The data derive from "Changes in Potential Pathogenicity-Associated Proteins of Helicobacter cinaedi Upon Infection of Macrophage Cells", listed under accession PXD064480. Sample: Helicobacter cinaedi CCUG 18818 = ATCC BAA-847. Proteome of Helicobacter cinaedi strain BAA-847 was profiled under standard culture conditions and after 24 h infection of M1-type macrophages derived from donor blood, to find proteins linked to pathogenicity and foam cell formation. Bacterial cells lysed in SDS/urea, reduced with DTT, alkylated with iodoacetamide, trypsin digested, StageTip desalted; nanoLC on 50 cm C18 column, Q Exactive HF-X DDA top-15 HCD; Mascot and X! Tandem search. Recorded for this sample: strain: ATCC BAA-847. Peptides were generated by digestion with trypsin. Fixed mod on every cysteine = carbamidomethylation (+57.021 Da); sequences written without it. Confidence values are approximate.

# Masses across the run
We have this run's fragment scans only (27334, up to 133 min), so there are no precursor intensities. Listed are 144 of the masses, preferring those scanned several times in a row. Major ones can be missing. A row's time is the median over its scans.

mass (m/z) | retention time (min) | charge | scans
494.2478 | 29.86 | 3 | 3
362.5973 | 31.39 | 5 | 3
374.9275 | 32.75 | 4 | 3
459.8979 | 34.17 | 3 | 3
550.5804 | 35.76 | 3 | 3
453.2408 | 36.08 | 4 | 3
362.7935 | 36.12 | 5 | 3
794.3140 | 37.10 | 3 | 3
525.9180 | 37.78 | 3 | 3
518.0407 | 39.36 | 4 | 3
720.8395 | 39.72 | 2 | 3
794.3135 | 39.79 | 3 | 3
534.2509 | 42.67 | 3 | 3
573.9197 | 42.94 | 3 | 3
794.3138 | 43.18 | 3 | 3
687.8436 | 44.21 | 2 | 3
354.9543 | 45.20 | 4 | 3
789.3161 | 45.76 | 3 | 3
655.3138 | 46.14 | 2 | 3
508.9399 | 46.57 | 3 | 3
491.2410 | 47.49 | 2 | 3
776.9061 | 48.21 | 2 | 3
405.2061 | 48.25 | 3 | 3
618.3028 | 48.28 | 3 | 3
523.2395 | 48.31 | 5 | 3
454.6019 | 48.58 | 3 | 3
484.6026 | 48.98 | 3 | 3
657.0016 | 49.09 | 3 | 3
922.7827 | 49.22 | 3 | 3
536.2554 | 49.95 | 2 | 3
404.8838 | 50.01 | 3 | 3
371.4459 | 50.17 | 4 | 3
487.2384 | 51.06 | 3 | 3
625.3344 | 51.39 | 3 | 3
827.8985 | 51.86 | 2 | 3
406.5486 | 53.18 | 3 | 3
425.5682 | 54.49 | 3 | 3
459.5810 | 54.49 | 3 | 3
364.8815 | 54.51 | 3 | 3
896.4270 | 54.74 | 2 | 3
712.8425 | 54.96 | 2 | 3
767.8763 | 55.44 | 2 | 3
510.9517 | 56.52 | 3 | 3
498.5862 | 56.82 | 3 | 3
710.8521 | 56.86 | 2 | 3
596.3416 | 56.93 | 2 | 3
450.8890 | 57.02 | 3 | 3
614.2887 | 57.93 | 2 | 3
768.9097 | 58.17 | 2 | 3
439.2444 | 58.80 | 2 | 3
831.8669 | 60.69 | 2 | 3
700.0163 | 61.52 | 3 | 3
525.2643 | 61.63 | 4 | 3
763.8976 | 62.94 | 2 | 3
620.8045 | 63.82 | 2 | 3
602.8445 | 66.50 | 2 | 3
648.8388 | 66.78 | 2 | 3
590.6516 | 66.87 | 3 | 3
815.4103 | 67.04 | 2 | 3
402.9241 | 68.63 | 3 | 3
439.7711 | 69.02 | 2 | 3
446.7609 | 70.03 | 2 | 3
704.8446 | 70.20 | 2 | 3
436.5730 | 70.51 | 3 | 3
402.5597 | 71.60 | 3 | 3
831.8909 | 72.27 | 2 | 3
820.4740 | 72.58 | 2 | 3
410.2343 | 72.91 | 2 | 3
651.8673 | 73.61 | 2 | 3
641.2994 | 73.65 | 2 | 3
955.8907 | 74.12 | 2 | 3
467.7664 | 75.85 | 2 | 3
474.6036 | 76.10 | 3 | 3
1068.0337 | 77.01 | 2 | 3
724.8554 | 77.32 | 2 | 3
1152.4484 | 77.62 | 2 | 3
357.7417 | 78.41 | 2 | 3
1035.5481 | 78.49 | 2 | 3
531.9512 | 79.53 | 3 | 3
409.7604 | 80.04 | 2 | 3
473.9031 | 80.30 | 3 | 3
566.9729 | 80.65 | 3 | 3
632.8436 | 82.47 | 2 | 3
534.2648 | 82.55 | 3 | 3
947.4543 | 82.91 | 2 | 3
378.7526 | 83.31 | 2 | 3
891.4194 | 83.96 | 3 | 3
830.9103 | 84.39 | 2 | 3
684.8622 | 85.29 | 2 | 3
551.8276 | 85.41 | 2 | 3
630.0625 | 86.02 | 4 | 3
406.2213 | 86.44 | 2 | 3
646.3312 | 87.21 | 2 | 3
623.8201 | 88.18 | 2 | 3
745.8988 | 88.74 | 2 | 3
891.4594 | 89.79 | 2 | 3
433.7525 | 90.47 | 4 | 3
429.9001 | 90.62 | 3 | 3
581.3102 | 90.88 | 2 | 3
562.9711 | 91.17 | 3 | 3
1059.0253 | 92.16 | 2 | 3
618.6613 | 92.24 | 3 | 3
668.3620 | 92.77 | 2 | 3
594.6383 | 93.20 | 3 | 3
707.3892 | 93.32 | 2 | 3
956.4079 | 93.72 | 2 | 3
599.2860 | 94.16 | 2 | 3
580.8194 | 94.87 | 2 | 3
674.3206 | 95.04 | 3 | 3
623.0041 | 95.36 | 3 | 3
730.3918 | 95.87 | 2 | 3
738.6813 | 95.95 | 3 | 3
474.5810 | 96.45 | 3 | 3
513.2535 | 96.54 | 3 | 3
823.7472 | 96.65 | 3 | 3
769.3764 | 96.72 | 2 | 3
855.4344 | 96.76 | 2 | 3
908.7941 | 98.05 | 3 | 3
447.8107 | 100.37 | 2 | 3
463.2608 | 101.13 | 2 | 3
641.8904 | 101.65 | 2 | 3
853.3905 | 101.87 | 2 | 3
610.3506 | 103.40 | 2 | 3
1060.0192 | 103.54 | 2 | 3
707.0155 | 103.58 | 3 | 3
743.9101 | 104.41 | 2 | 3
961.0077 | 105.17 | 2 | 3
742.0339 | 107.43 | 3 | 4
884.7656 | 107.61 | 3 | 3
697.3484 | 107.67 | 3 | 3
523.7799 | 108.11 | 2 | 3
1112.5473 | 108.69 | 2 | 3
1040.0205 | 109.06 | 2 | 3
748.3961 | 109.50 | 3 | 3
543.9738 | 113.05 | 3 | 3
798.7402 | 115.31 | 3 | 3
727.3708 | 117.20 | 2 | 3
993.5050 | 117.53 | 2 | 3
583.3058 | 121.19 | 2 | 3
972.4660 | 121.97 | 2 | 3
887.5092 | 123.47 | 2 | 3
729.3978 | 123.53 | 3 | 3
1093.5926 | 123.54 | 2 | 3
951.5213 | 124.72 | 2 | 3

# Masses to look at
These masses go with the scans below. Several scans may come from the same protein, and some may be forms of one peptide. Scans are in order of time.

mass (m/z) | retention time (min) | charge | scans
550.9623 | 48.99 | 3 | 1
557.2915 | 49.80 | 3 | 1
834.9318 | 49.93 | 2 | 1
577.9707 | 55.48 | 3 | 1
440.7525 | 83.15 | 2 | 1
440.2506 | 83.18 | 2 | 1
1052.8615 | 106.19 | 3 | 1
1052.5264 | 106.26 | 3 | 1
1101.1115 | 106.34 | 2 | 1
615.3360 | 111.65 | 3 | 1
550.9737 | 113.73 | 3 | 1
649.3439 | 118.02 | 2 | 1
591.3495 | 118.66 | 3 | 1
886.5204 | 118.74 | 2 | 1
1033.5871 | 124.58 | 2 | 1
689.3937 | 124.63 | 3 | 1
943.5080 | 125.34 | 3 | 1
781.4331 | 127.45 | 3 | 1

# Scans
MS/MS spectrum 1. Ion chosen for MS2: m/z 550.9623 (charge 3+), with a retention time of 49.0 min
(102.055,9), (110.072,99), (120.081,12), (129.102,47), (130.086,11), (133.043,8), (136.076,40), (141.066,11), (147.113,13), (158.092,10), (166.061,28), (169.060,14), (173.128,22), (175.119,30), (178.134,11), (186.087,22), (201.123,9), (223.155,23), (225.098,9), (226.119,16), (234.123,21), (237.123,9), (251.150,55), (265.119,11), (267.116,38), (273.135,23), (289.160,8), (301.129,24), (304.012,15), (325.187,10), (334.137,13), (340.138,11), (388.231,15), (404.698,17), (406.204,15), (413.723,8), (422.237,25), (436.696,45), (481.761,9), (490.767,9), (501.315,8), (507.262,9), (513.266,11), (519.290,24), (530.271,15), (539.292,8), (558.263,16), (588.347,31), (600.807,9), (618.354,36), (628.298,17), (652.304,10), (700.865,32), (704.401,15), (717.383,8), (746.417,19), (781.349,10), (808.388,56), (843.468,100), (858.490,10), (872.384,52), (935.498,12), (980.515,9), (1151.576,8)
Annotated peaks: 110.07: Imm-H; 136.08: Imm-Y; 158.09: y1-NH3; 173.13: SI-CO internal; 175.12: y1; 201.12: SI internal; 223.16: a2; 225.10: HS internal; 226.12: PQ internal; 251.15: b2; 273.14: YH-CO internal; 301.13: YH internal; 325.19: PQV internal; 406.20: y4; 413.72: y8-NH3 2+; 422.24: y8 2+; 481.76: y9-H2O 2+; 490.77: y9 2+; 513.27: y14 3+; 519.29: y5; 600.81: y11 2+; 618.35: y6; 700.87: y13 2+; 746.42: y7; 843.47: y8
Top hit: LHSIGYHPQVISSGR
Certainty: 0.99
Could also be: nothing close

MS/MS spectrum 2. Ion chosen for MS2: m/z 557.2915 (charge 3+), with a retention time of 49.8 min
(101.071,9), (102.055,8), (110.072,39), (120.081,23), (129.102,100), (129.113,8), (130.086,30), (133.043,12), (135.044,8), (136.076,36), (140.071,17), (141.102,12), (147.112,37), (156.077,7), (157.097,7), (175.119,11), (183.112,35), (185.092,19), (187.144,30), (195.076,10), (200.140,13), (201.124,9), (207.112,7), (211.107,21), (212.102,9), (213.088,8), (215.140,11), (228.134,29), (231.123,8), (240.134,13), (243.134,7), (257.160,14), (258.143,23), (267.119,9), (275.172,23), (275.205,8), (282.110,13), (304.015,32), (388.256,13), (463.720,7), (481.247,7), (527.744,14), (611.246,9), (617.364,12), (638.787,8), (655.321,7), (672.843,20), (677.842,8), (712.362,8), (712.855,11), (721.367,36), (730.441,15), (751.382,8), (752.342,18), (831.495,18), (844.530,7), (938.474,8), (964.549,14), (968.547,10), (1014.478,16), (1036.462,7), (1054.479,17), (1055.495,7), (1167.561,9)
Annotated peaks: 101.07: Imm-Q; 110.07: Imm-H; 129.10: y1-H2O; 130.09: y1-NH3; 147.11: y1; 200.14: a2; 211.11: b2-NH3; 228.13: b2; 257.16: y2-H2O; 258.14: y2-NH3; 275.17: y2; 388.26: y3; 481.25: y13 3+; 611.25: PSDSSH internal; 617.36: y5; 672.84: y12 2+; 712.36: y13-H2O 2+; 712.86: y13-NH3 2+; 721.37: y13 2+; 730.44: y6; 831.50: y7; 968.55: y8
Top hit: INPSDSSHTLTQIQK at M+1
Certainty: 0.99
Could also be: nothing close

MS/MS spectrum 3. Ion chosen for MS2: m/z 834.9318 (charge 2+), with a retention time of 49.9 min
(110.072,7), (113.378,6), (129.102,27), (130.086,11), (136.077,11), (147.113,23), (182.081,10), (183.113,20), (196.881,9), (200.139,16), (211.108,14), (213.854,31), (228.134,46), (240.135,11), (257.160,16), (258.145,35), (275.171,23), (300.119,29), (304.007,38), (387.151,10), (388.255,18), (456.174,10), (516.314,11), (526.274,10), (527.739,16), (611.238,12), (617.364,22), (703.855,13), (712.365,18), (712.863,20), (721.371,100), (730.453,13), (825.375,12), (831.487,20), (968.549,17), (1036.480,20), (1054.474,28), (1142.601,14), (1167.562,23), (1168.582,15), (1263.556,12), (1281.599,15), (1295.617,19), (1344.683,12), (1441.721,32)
Annotated peaks: 110.07: Imm-H; 129.10: y1-H2O; 130.09: y1-NH3; 147.11: y1; 200.14: a2; 211.11: b2-NH3; 228.13: b2; 257.16: y2-H2O; 258.15: y2-NH3; 275.17: y2; 300.12: PSD internal; 387.15: PSDS internal; 388.26: y3; 516.31: y4; 611.24: PSDSSH internal; 617.36: y5; 712.37: y13-H2O 2+; 712.86: y13-NH3 2+; 721.37: y13 2+; 730.45: y6; 831.49: y7; 968.55: y8; 1142.60: y10; 1281.60: b12; 1344.68: y12; 1441.72: y13
Top hit: INPSDSSHTLTQIQK
Certainty: 0.99
Could also be: nothing close

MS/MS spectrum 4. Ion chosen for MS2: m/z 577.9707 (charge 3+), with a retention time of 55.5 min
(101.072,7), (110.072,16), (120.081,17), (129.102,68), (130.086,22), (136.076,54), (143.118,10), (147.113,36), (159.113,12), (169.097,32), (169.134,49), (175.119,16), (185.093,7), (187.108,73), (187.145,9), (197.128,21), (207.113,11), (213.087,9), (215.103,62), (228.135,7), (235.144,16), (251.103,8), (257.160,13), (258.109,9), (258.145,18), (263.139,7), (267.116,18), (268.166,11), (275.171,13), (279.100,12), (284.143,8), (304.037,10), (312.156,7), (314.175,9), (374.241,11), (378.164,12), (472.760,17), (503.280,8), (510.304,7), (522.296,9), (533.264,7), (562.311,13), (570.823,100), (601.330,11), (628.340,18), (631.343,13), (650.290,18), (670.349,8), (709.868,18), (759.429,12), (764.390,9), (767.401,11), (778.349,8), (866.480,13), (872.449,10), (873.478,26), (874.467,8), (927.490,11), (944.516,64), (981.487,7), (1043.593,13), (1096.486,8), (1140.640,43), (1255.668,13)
Annotated peaks: 101.07: Imm-Q; 129.10: y1-H2O; 130.09: y1-NH3; 136.08: Imm-Y; 147.11: y1; 169.13: PV-CO internal; 185.09: DP-CO internal; 187.11: a2; 197.13: PV internal; 213.09: DP internal; 215.10: b2; 228.14: VQ internal; 235.14: VY-CO internal; 251.10: YD-CO internal; 257.16: y2-H2O; 258.11: QE internal; 258.15: y2-NH3; 263.14: VY internal; 268.17: PVA internal; 275.17: y2; 279.10: YD internal; 312.16: DPV internal; 314.18: b3; 374.24: y3; 378.16: DVY internal; 472.76: y8 2+; 503.28: y4; 510.30: PVANK internal; 522.30: y9 2+; 562.31: y10-NH3 2+; 570.82: y10 2+; 628.34: y11 2+; 631.34: y5; 709.87: y12 2+; 759.43: y6; 873.48: y7; 927.49: y8-NH3; 944.52: y8; 1043.59: y9; 1140.64: y10; 1255.67: y11
Top hit: VDVYDPVANKQEVQK
Certainty: 0.99
Could also be: nothing close

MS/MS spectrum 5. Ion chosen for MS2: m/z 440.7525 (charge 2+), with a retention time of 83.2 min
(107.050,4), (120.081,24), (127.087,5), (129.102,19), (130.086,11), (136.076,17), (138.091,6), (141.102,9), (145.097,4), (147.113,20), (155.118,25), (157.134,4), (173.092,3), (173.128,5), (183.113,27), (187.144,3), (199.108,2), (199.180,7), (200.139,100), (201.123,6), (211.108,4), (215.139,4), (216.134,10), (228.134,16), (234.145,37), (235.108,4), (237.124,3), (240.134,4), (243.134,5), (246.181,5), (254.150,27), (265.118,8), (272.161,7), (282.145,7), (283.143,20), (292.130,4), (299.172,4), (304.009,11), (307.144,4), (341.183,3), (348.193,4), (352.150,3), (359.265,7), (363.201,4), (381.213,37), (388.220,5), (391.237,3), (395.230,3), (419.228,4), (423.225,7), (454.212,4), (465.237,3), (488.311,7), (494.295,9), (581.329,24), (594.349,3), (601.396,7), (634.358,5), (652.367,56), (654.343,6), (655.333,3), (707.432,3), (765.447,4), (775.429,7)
Annotated peaks: 120.08: Imm-F; 129.10: y1-H2O; 130.09: y1-NH3; 147.11: y1; 173.13: SL-CO internal; 183.11: SL-H2O internal; 200.14: a2; 201.12: SL internal; 211.11: b2-NH3; 216.13: y2-H2O; 228.13: b2; 234.15: y2; 235.11: FS internal; 254.15: LAS-H2O internal; 272.16: LAS internal; 282.15: b3-NH3; 299.17: b3; 348.19: SLF internal; 363.20: y3-H2O; 381.21: y3; 419.23: ASLF internal; 494.30: y4; 581.33: y5; 634.36: y6-H2O; 652.37: y6; 765.45: y7
Top hit: NLASLFSK at M+1
Certainty: 0.99
Could also be: nothing close

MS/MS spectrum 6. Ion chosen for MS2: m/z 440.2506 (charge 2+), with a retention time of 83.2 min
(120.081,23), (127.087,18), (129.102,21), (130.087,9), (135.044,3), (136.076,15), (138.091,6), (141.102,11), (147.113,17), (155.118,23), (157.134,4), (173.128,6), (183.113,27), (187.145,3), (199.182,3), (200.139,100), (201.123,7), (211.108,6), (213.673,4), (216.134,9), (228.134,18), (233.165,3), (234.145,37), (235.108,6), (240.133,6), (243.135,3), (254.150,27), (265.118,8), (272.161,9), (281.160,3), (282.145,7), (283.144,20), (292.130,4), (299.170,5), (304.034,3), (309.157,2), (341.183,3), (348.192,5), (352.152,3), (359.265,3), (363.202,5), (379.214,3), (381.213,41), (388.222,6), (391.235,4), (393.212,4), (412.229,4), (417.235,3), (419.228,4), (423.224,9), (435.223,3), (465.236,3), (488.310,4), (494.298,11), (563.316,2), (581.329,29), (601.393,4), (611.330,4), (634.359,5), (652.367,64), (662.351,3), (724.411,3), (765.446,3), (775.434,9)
Annotated peaks: 120.08: Imm-F; 129.10: y1-H2O; 130.09: y1-NH3; 147.11: y1; 173.13: SL-CO internal; 183.11: SL-H2O internal; 200.14: a2; 201.12: SL internal; 211.11: b2-NH3; 216.13: y2-H2O; 228.13: b2; 234.15: y2; 235.11: FS internal; 254.15: LAS-H2O internal; 272.16: LAS internal; 281.16: b3-H2O; 282.15: b3-NH3; 299.17: b3; 348.19: SLF internal; 363.20: y3-H2O; 381.21: y3; 419.23: ASLF internal; 435.22: SLFS internal; 494.30: y4; 563.32: y5-H2O; 581.33: y5; 634.36: y6-H2O; 652.37: y6; 765.45: y7
Top hit: NLASLFSK
Certainty: 0.99
Could also be: nothing close

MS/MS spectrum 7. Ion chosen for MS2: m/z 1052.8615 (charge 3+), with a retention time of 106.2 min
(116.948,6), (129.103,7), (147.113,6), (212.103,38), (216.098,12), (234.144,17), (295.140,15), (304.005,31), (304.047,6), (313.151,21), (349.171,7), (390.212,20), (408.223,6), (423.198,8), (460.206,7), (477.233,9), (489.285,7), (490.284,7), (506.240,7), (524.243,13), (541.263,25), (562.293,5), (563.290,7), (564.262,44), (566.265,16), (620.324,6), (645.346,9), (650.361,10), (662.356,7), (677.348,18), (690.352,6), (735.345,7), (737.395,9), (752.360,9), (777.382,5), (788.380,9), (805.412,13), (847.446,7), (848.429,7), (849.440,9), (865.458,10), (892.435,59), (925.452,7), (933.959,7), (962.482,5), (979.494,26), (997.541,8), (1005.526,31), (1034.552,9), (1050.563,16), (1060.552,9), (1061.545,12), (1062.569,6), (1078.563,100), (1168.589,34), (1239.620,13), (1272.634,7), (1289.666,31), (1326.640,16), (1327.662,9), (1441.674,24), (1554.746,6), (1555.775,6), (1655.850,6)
Annotated peaks: 129.10: y1-H2O; 147.11: y1; 212.10: PN internal; 216.10: NT internal; 234.14: y2; 295.14: PNT-H2O internal; 313.15: PNT internal; 349.17: y3; 408.22: VPNP internal; 423.20: PNPN internal; 460.21: y4-NH3; 477.23: y4; 524.24: PNPNT internal; 541.26: PNTLD internal; 564.26: y5; 620.32: y11 2+; 650.36: b6; 677.35: y6; 737.40: b7; 788.38: y7-NH3; 805.41: y7; 847.45: b8-H2O; 848.43: b8-NH3; 849.44: b16-NH3 2+; 865.46: b8; 892.44: y8; 925.45: y17-NH3 2+; 933.96: y17 2+; 962.48: b9-NH3; 979.49: b9; 1005.53: y9; 1050.56: a10; 1060.55: b10-H2O; 1061.55: b10-NH3; 1078.56: b10; 1168.59: y10; 1239.62: y11; 1272.63: b12-NH3; 1289.67: b12; 1326.64: y12; 1441.67: y13; 1554.75: y14
Top hit: ANTLLHSQNVPNPNTLDSAYLSQLSQDSK at M+1
Certainty: 0.99
Could also be: nothing close

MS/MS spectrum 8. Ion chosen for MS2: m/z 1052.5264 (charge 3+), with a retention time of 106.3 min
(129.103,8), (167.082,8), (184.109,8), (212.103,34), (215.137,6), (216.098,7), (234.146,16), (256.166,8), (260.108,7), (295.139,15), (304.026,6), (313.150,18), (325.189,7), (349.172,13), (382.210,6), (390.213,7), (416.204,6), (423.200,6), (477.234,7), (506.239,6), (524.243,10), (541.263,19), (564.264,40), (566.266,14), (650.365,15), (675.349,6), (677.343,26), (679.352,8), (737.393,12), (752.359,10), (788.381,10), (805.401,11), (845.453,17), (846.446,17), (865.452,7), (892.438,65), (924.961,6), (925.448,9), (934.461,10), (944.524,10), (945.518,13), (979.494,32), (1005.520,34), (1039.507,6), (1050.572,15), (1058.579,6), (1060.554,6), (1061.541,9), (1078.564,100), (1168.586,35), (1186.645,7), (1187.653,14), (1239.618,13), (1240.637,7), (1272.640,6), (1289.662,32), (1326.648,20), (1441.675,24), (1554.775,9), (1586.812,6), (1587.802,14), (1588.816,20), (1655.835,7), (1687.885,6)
Annotated peaks: 129.10: y1-H2O; 184.11: PN-CO internal; 212.10: PN internal; 215.14: TL internal; 216.10: NT internal; 234.15: y2; 295.14: PNT-H2O internal; 313.15: PNT internal; 349.17: y3; 382.21: b4-H2O; 423.20: PNPN internal; 477.23: y4; 524.24: PNPNT internal; 541.26: PNTLD internal; 564.26: y5; 650.37: b6; 677.34: y6; 737.39: b7; 788.38: y7-NH3; 805.40: y7; 865.45: b8; 892.44: y8; 924.96: y17-H2O 2+; 925.45: y17-NH3 2+; 979.49: b9; 1005.52: y9; 1039.51: y19 2+; 1050.57: a10; 1060.55: b10-H2O; 1061.54: b10-NH3; 1078.56: b10; 1168.59: y10; 1239.62: y11; 1272.64: b12-NH3; 1289.66: b12; 1326.65: y12; 1441.68: y13; 1554.78: y14; 1655.84: y15
Top hit: ANTLLHSQNVPNPNTLDSAYLSQLSQDSK
Certainty: 0.99
Could also be: nothing close

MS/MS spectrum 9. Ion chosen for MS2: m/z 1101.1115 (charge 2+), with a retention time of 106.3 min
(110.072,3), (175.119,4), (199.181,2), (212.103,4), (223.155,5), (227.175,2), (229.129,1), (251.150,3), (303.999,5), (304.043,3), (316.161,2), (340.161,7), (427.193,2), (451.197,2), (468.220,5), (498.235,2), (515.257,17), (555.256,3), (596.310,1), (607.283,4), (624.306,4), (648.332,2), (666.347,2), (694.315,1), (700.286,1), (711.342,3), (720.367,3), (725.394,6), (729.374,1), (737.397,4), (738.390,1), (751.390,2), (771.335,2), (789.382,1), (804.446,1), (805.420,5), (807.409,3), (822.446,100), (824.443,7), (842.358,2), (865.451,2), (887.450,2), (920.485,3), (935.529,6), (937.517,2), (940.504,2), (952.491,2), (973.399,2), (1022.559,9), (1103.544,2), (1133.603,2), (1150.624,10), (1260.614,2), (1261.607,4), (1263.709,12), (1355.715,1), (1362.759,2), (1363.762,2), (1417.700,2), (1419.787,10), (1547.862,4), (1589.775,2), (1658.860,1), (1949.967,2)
Annotated peaks: 175.12: y1; 199.18: a2; 212.10: PN internal; 227.18: b2; 340.16: PNQ internal; 427.19: SPNQ internal; 468.22: PNQQ internal; 498.24: y4-NH3; 515.26: y4; 624.31: PNQQGV internal; 648.33: PPLPNE internal; 725.39: y6; 804.45: y7-H2O; 805.42: y7-NH3; 822.45: y7; 920.49: b9-NH3; 935.53: y8; 937.52: b9; 1022.56: y9; 1133.60: y10-NH3; 1150.62: y10; 1263.71: y11; 1362.76: y12; 1363.76: y12 13C; 1419.79: y13; 1547.86: y14; 1658.86: y15-NH3
Top hit: LISPNQQGVIQSIPPLPNER at M+1
Certainty: 0.99
Could also be: nothing close

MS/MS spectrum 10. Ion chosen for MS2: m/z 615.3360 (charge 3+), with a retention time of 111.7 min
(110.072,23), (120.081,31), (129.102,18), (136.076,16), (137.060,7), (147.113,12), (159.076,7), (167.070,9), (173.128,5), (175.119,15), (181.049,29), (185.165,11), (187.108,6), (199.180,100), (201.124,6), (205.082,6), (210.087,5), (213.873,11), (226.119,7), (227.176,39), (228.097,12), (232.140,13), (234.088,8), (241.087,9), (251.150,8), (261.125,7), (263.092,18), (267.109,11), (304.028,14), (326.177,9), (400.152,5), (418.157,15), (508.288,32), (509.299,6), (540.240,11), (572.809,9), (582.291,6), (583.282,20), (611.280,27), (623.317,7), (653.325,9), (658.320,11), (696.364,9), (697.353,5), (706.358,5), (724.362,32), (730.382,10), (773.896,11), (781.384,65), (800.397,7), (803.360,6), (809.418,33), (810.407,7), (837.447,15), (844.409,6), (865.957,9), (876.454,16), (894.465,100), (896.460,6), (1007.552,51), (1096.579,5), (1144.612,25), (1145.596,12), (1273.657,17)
Annotated peaks: 110.07: Imm-H; 136.08: Imm-Y; 159.08: AS internal; 175.12: y1; 187.11: SV internal; 199.18: a2; 227.18: b2; 232.14: y2; 251.15: HI internal; 267.11: EH internal; 508.29: y4; 572.81: y10 2+; 623.32: y5; 706.36: y6-H2O; 724.36: y6; 730.38: y13 2+; 773.90: y14 2+; 781.38: y7; 809.42: y15 2+; 837.45: b8; 865.96: y16 2+; 876.45: y8-H2O; 894.47: y8; 1007.55: y9; 1144.61: y10; 1273.66: y11
Top hit: LLASSVEHILGTDYLGR
Certainty: 0.99
Could also be: nothing close

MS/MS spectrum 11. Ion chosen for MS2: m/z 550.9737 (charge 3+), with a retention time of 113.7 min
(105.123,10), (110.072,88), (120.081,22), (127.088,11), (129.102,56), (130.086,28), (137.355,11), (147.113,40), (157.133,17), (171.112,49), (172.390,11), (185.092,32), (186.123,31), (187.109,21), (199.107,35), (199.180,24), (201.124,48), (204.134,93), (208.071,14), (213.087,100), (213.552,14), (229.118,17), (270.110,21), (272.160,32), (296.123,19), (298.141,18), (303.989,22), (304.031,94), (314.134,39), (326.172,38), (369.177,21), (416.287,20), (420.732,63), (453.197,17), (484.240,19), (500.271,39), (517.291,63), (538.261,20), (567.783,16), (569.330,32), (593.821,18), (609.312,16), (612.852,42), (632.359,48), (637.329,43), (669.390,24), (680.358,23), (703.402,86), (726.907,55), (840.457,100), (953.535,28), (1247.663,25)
Annotated peaks: 110.07: Imm-H; 129.10: y1-H2O; 130.09: y1-NH3; 147.11: y1; 171.11: a2; 185.09: PD-CO internal; 186.12: y2-H2O; 187.11: y2-NH3; 199.11: b2; 201.12: LS internal; 204.13: y2; 213.09: PD internal; 229.12: DL internal; 272.16: LSA internal; 296.12: b3-H2O; 314.13: b3; 326.17: PDL internal; 416.29: y4; 420.73: y8 2+; 484.24: PDLSA internal; 517.29: y15 3+; 569.33: y11 2+; 609.31: b12-H2O 2+; 612.85: y12 2+; 632.36: y6; 669.39: y13 2+; 680.36: b7-H2O; 703.40: y7; 726.91: y14 2+; 840.46: y8; 953.54: y9
Top hit: TPDLSALIHASELVGK
Certainty: 0.99
Could also be: nothing close

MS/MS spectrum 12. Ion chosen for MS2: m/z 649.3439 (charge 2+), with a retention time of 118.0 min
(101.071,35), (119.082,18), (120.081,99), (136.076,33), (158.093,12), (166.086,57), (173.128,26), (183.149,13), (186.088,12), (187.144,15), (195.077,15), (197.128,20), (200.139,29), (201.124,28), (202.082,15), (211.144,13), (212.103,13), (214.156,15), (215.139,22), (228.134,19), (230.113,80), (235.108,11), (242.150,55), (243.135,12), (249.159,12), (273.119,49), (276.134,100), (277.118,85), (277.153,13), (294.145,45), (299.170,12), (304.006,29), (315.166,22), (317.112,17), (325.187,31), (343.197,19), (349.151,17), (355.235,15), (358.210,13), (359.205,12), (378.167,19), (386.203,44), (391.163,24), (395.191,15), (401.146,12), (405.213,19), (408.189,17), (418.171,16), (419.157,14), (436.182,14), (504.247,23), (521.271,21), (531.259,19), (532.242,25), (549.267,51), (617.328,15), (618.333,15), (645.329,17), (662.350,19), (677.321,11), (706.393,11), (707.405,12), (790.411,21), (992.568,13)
Annotated peaks: 101.07: Imm-Q; 120.08: Imm-F; 136.08: Imm-Y; 166.09: y1; 173.13: a2; 201.12: b2; 273.12: SNA internal; 276.13: y2-H2O; 277.12: y2-NH3; 294.15: y2; 315.17: b3; 325.19: QLT-H2O internal; 343.20: QLT internal; 349.15: NAY internal; 355.24: LQL internal; 358.21: a4; 378.17: y3-NH3; 386.20: b4; 395.19: y3; 405.21: YLQ internal; 436.18: SNAY internal; 521.27: a5; 531.26: b5-H2O; 532.24: b5-NH3; 549.27: b5; 645.33: b6-NH3; 662.35: b6; 790.41: b7
Top hit: LSNAYLQLTQF
Certainty: 0.99
Could also be: nothing close

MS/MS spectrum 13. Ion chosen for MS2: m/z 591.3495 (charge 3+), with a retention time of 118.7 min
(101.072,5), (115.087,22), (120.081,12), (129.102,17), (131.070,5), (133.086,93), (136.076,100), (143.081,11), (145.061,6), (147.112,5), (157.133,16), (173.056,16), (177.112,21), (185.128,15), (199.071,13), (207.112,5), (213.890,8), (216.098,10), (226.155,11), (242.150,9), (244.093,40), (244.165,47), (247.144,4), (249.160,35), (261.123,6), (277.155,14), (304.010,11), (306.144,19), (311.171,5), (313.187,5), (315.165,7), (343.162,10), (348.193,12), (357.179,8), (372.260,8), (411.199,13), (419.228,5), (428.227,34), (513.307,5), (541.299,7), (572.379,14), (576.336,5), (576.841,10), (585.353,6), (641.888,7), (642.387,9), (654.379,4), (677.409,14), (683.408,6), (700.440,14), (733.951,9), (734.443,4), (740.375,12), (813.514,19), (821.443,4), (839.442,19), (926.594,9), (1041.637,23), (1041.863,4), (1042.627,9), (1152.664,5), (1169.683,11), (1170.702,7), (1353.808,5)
Annotated peaks: 101.07: Imm-Q; 115.09: a2; 129.10: y1-H2O; 136.08: Imm-Y; 143.08: b2; 147.11: y1; 157.13: IA-CO internal; 185.13: IA internal; 216.10: QS internal; 226.16: y2-H2O; 242.15: LQ internal; 244.09: QD internal; 244.17: y2; 249.16: YI-CO internal; 277.16: YI internal; 306.14: b3; 313.19: ALQ internal; 348.19: AYI internal; 357.18: LQD internal; 372.26: y3; 419.23: b4; 572.38: y5; 576.34: y10-H2O 2+; 576.84: y10-NH3 2+; 585.35: y10 2+; 641.89: y11 2+; 642.39: y11 2+ 13C; 677.41: y12 2+; 683.41: y6-NH3; 700.44: y6; 733.95: y13 2+; 813.51: y7; 926.59: y8; 1041.64: y9; 1152.66: y10-NH3; 1169.68: y10; 1353.81: y12
Top hit: AAYIALQDILQSLKPK
Certainty: 0.99
Could also be: nothing close

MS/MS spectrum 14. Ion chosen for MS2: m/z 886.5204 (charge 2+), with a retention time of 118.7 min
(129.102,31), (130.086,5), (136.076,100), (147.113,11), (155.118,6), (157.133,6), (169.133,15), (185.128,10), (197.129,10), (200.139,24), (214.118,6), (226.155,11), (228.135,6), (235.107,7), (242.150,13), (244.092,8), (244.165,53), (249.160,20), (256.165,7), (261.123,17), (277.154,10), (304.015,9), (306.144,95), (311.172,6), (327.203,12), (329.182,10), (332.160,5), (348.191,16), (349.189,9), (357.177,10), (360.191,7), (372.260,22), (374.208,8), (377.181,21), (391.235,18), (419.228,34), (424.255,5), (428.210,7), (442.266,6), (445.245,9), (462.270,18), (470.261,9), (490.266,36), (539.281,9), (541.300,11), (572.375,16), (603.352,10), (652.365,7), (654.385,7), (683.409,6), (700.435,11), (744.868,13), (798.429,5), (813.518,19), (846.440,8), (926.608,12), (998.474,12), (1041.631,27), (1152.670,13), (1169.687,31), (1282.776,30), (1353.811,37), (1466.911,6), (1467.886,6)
The same neutral mass as scan 13, at another charge and at about the same time. Shared peaks include scan 13's y3, y5, y6, y7, y8, y9, y10 and y12.
Annotated peaks: 129.10: y1-H2O; 130.09: y1-NH3; 136.08: Imm-Y; 147.11: y1; 157.13: IA-CO internal; 185.13: IA internal; 226.16: y2-H2O; 235.11: AY internal; 242.15: LQ internal; 244.09: QD internal; 244.17: y2; 249.16: YI-CO internal; 277.15: YI internal; 306.14: b3; 311.17: LQS-H2O internal; 329.18: LQS internal; 348.19: AYI internal; 357.18: LQD internal; 372.26: y3; 391.24: a4; 419.23: b4; 442.27: ILQS internal; 462.27: a5; 470.26: LQDI internal; 490.27: b5; 572.38: y5; 603.35: b6; 683.41: y6-NH3; 700.44: y6; 813.52: y7; 846.44: b8; 926.61: y8; 1041.63: y9; 1152.67: y10-NH3; 1169.69: y10; 1282.78: y11; 1353.81: y12
Top hit: AAYIALQDILQSLKPK
Certainty: 0.99
Could also be: nothing close

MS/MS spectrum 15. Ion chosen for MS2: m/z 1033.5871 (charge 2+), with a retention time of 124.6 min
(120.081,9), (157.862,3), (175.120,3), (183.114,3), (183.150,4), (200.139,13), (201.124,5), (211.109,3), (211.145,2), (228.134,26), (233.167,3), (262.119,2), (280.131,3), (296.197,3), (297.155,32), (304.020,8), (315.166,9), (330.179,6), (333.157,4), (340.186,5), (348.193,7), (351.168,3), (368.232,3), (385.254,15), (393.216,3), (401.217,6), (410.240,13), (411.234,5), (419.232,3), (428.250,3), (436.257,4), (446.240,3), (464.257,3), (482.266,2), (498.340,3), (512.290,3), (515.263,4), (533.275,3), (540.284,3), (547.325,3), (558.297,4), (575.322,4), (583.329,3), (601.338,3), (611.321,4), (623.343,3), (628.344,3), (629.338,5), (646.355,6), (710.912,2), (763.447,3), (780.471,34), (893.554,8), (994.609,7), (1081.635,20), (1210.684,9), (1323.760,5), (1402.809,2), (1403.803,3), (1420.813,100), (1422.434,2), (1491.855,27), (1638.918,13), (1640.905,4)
Annotated peaks: 120.08: Imm-F; 175.12: y1; 183.11: LS-H2O internal; 183.15: PL-CO internal; 200.14: a2; 201.12: LS internal; 211.11: b2-NH3; 211.15: PL internal; 228.13: b2; 297.16: b3-H2O; 315.17: b3; 330.18: SLF-H2O internal; 340.19: PLE internal; 348.19: SLF internal; 368.23: y3-NH3; 385.25: y3; 410.24: b4-H2O; 428.25: b4; 498.34: y4; 547.33: a5; 558.30: b5-NH3; 575.32: b5; 628.34: b6-H2O; 646.36: b6; 710.91: y13 2+; 763.45: y7-NH3; 780.47: y7; 893.55: y8; 994.61: y9; 1081.64: y10; 1210.68: y11; 1323.76: y12; 1402.81: y13-H2O; 1403.80: y13-NH3; 1420.81: y13; 1491.86: y14; 1638.92: y15
Top hit: NLSLFAPLESTLPNALPLR
Certainty: 0.99
Could also be: nothing close

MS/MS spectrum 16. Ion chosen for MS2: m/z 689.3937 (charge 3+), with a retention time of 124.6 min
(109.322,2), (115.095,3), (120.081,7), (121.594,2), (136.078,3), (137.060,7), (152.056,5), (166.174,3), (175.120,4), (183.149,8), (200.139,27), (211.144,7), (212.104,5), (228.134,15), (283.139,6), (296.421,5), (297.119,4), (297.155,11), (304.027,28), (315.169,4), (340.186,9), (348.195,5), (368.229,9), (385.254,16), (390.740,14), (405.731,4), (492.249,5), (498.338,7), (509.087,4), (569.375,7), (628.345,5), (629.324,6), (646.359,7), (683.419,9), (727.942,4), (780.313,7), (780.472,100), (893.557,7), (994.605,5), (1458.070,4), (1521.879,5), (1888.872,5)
The same neutral mass as scan 15, at another charge and at about the same time. Shared peaks include scan 15's b3, b6, y1, y3, y4, y7, y8 and y9.
Annotated peaks: 120.08: Imm-F; 175.12: y1; 183.15: PL-CO internal; 200.14: a2; 211.14: PL internal; 212.10: PN internal; 228.13: b2; 283.14: PNA internal; 297.16: b3-H2O; 315.17: b3; 340.19: PLE internal; 368.23: y3-NH3; 385.25: y3; 390.74: y7 2+; 498.34: y4; 569.38: y5; 628.35: b6-H2O; 629.32: b6-NH3; 646.36: b6; 683.42: y6; 780.47: y7; 893.56: y8; 994.61: y9
Top hit: NLSLFAPLESTLPNALPLR
Certainty: 0.99
Could also be: nothing close

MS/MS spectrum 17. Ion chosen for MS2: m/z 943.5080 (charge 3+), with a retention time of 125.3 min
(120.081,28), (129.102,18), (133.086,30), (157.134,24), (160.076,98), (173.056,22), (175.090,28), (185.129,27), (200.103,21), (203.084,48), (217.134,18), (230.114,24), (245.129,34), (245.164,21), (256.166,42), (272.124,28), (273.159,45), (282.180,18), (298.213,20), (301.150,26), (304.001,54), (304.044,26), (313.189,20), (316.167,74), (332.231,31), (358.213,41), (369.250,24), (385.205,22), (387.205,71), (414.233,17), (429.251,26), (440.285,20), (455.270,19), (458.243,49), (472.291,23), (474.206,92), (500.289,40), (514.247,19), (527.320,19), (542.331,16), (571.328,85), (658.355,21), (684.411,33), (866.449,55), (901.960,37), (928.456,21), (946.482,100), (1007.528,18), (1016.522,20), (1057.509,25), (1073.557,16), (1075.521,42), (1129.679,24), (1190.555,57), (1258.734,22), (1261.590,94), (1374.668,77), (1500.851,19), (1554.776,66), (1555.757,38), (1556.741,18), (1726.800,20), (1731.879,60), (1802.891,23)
Annotated peaks: 120.08: Imm-F; 129.10: y1-H2O; 157.13: IA-CO internal; 175.09: a2; 185.13: IA internal; 200.10: QA internal; 203.08: b2; 217.13: MI-CO internal; 230.11: TQ internal; 245.13: MI internal; 256.17: ALA internal; 272.12: PSS internal; 298.21: IAL internal; 301.15: TQA internal; 316.17: b3; 332.23: y3; 358.21: PFI internal; 369.25: IALA internal; 387.21: b4; 414.23: LTQA internal; 429.25: y4-H2O; 472.29: a5; 500.29: b5; 542.33: y5-H2O; 571.33: b6; 684.41: b7; 866.45: y16 2+; 901.96: y17 2+; 928.46: y9-H2O; 946.48: y9; 1016.52: y19 2+; 1057.51: y10-H2O; 1075.52: y10; 1190.56: y11; 1261.59: y12; 1374.67: y13; 1731.88: y16; 1802.89: y17
Top hit: AMIALALLTQAPFIIADEPSSDLDKGK
Certainty: 0.99
Could also be: nothing close

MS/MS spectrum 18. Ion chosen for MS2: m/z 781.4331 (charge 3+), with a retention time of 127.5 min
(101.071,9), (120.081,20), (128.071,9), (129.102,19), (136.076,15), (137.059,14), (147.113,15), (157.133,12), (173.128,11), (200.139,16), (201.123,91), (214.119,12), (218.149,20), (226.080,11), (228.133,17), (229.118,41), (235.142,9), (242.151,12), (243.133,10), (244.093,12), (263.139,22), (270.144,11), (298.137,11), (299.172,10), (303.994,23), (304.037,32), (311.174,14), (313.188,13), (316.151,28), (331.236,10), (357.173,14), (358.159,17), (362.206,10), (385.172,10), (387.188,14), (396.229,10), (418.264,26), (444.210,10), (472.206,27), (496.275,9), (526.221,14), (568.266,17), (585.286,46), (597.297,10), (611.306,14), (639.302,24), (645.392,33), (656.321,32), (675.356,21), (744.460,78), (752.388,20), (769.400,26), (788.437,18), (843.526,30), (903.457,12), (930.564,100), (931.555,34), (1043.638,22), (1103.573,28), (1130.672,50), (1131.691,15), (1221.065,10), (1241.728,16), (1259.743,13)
Annotated peaks: 101.07: Imm-Q; 129.10: y1-H2O; 147.11: y1; 200.14: y2-H2O; 201.12: a2; 214.12: VN internal; 218.15: y2; 226.08: EN-H2O internal; 228.13: NL internal; 229.12: b2; 242.15: IQ internal; 243.13: LE internal; 244.09: EN internal; 298.14: ISD-H2O internal; 299.17: NLA internal; 313.19: VVN internal; 316.15: ISD internal; 331.24: y3; 357.17: LEN internal; 358.16: b3; 387.19: AISD internal; 418.26: y4; 444.21: a4; 472.21: b4; 568.27: b5-NH3; 585.29: b5; 639.30: b6-NH3; 645.39: y6; 656.32: b6; 744.46: y7; 752.39: b7-NH3; 769.40: b7; 843.53: y8; 930.56: y9; 1043.64: y10; 1130.67: y11
Top hit: DLENLAISDIQSLSVVNLSIAK
Certainty: 0.99
Could also be: nothing close

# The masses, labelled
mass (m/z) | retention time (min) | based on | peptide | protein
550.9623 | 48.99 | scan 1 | LHSIGYHPQVISSGR | Nucleotide sugar dehydrogenase (A0AAI8MMK0)
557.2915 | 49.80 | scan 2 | INPSDSSHTLTQIQK at M+1 | Nucleotide sugar dehydrogenase (A0AAI8MMK0)
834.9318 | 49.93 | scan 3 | INPSDSSHTLTQIQK | Nucleotide sugar dehydrogenase (A0AAI8MMK0)
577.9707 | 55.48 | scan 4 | VDVYDPVANKQEVQK | Nucleotide sugar dehydrogenase (A0AAI8MMK0)
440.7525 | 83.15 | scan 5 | NLASLFSK at M+1 | nifS
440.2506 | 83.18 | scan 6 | NLASLFSK | nifS
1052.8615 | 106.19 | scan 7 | ANTLLHSQNVPNPNTLDSAYLSQLSQDSK at M+1 | nifS
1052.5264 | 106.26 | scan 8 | ANTLLHSQNVPNPNTLDSAYLSQLSQDSK | nifS
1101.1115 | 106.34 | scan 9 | LISPNQQGVIQSIPPLPNER at M+1 | nifS
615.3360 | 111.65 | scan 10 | LLASSVEHILGTDYLGR | nikCD
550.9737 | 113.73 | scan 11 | TPDLSALIHASELVGK | Nucleotide sugar dehydrogenase (A0AAI8MMK0)
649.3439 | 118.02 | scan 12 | LSNAYLQLTQF | nifS
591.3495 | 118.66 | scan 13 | AAYIALQDILQSLKPK | nifS
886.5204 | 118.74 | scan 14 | AAYIALQDILQSLKPK | nifS
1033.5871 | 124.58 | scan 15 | NLSLFAPLESTLPNALPLR | nifS
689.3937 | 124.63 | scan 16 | NLSLFAPLESTLPNALPLR | nifS
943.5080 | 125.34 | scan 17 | AMIALALLTQAPFIIADEPSSDLDKGK | nikCD
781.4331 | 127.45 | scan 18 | DLENLAISDIQSLSVVNLSIAK | nikCD

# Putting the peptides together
- Scans 1, 2, 3, 4 and 11: 4 peptides of Nucleotide sugar dehydrogenase (HCBAA847_1126, A0AAI8MMK0). These scans cover residues 95-110, 158-172, 275-289 and 352-366 of its 418 residues.
- Scans 5, 6, 7, 8, 9, 12, 13, 14, 15 and 16: 6 peptides of Cysteine desulfurase (nifS, A0AAI8MPK4). These scans cover residues 21-57, 106-125, 234-249, 266-284 and 352-362 of its 362 residues.
- Scans 10, 17 and 18: 3 peptides of Nickel ABC transporter permease protein (nikCD, A0AAI8MN08). These scans cover residues 53-69, 290-311 and 467-493 of its 597 residues.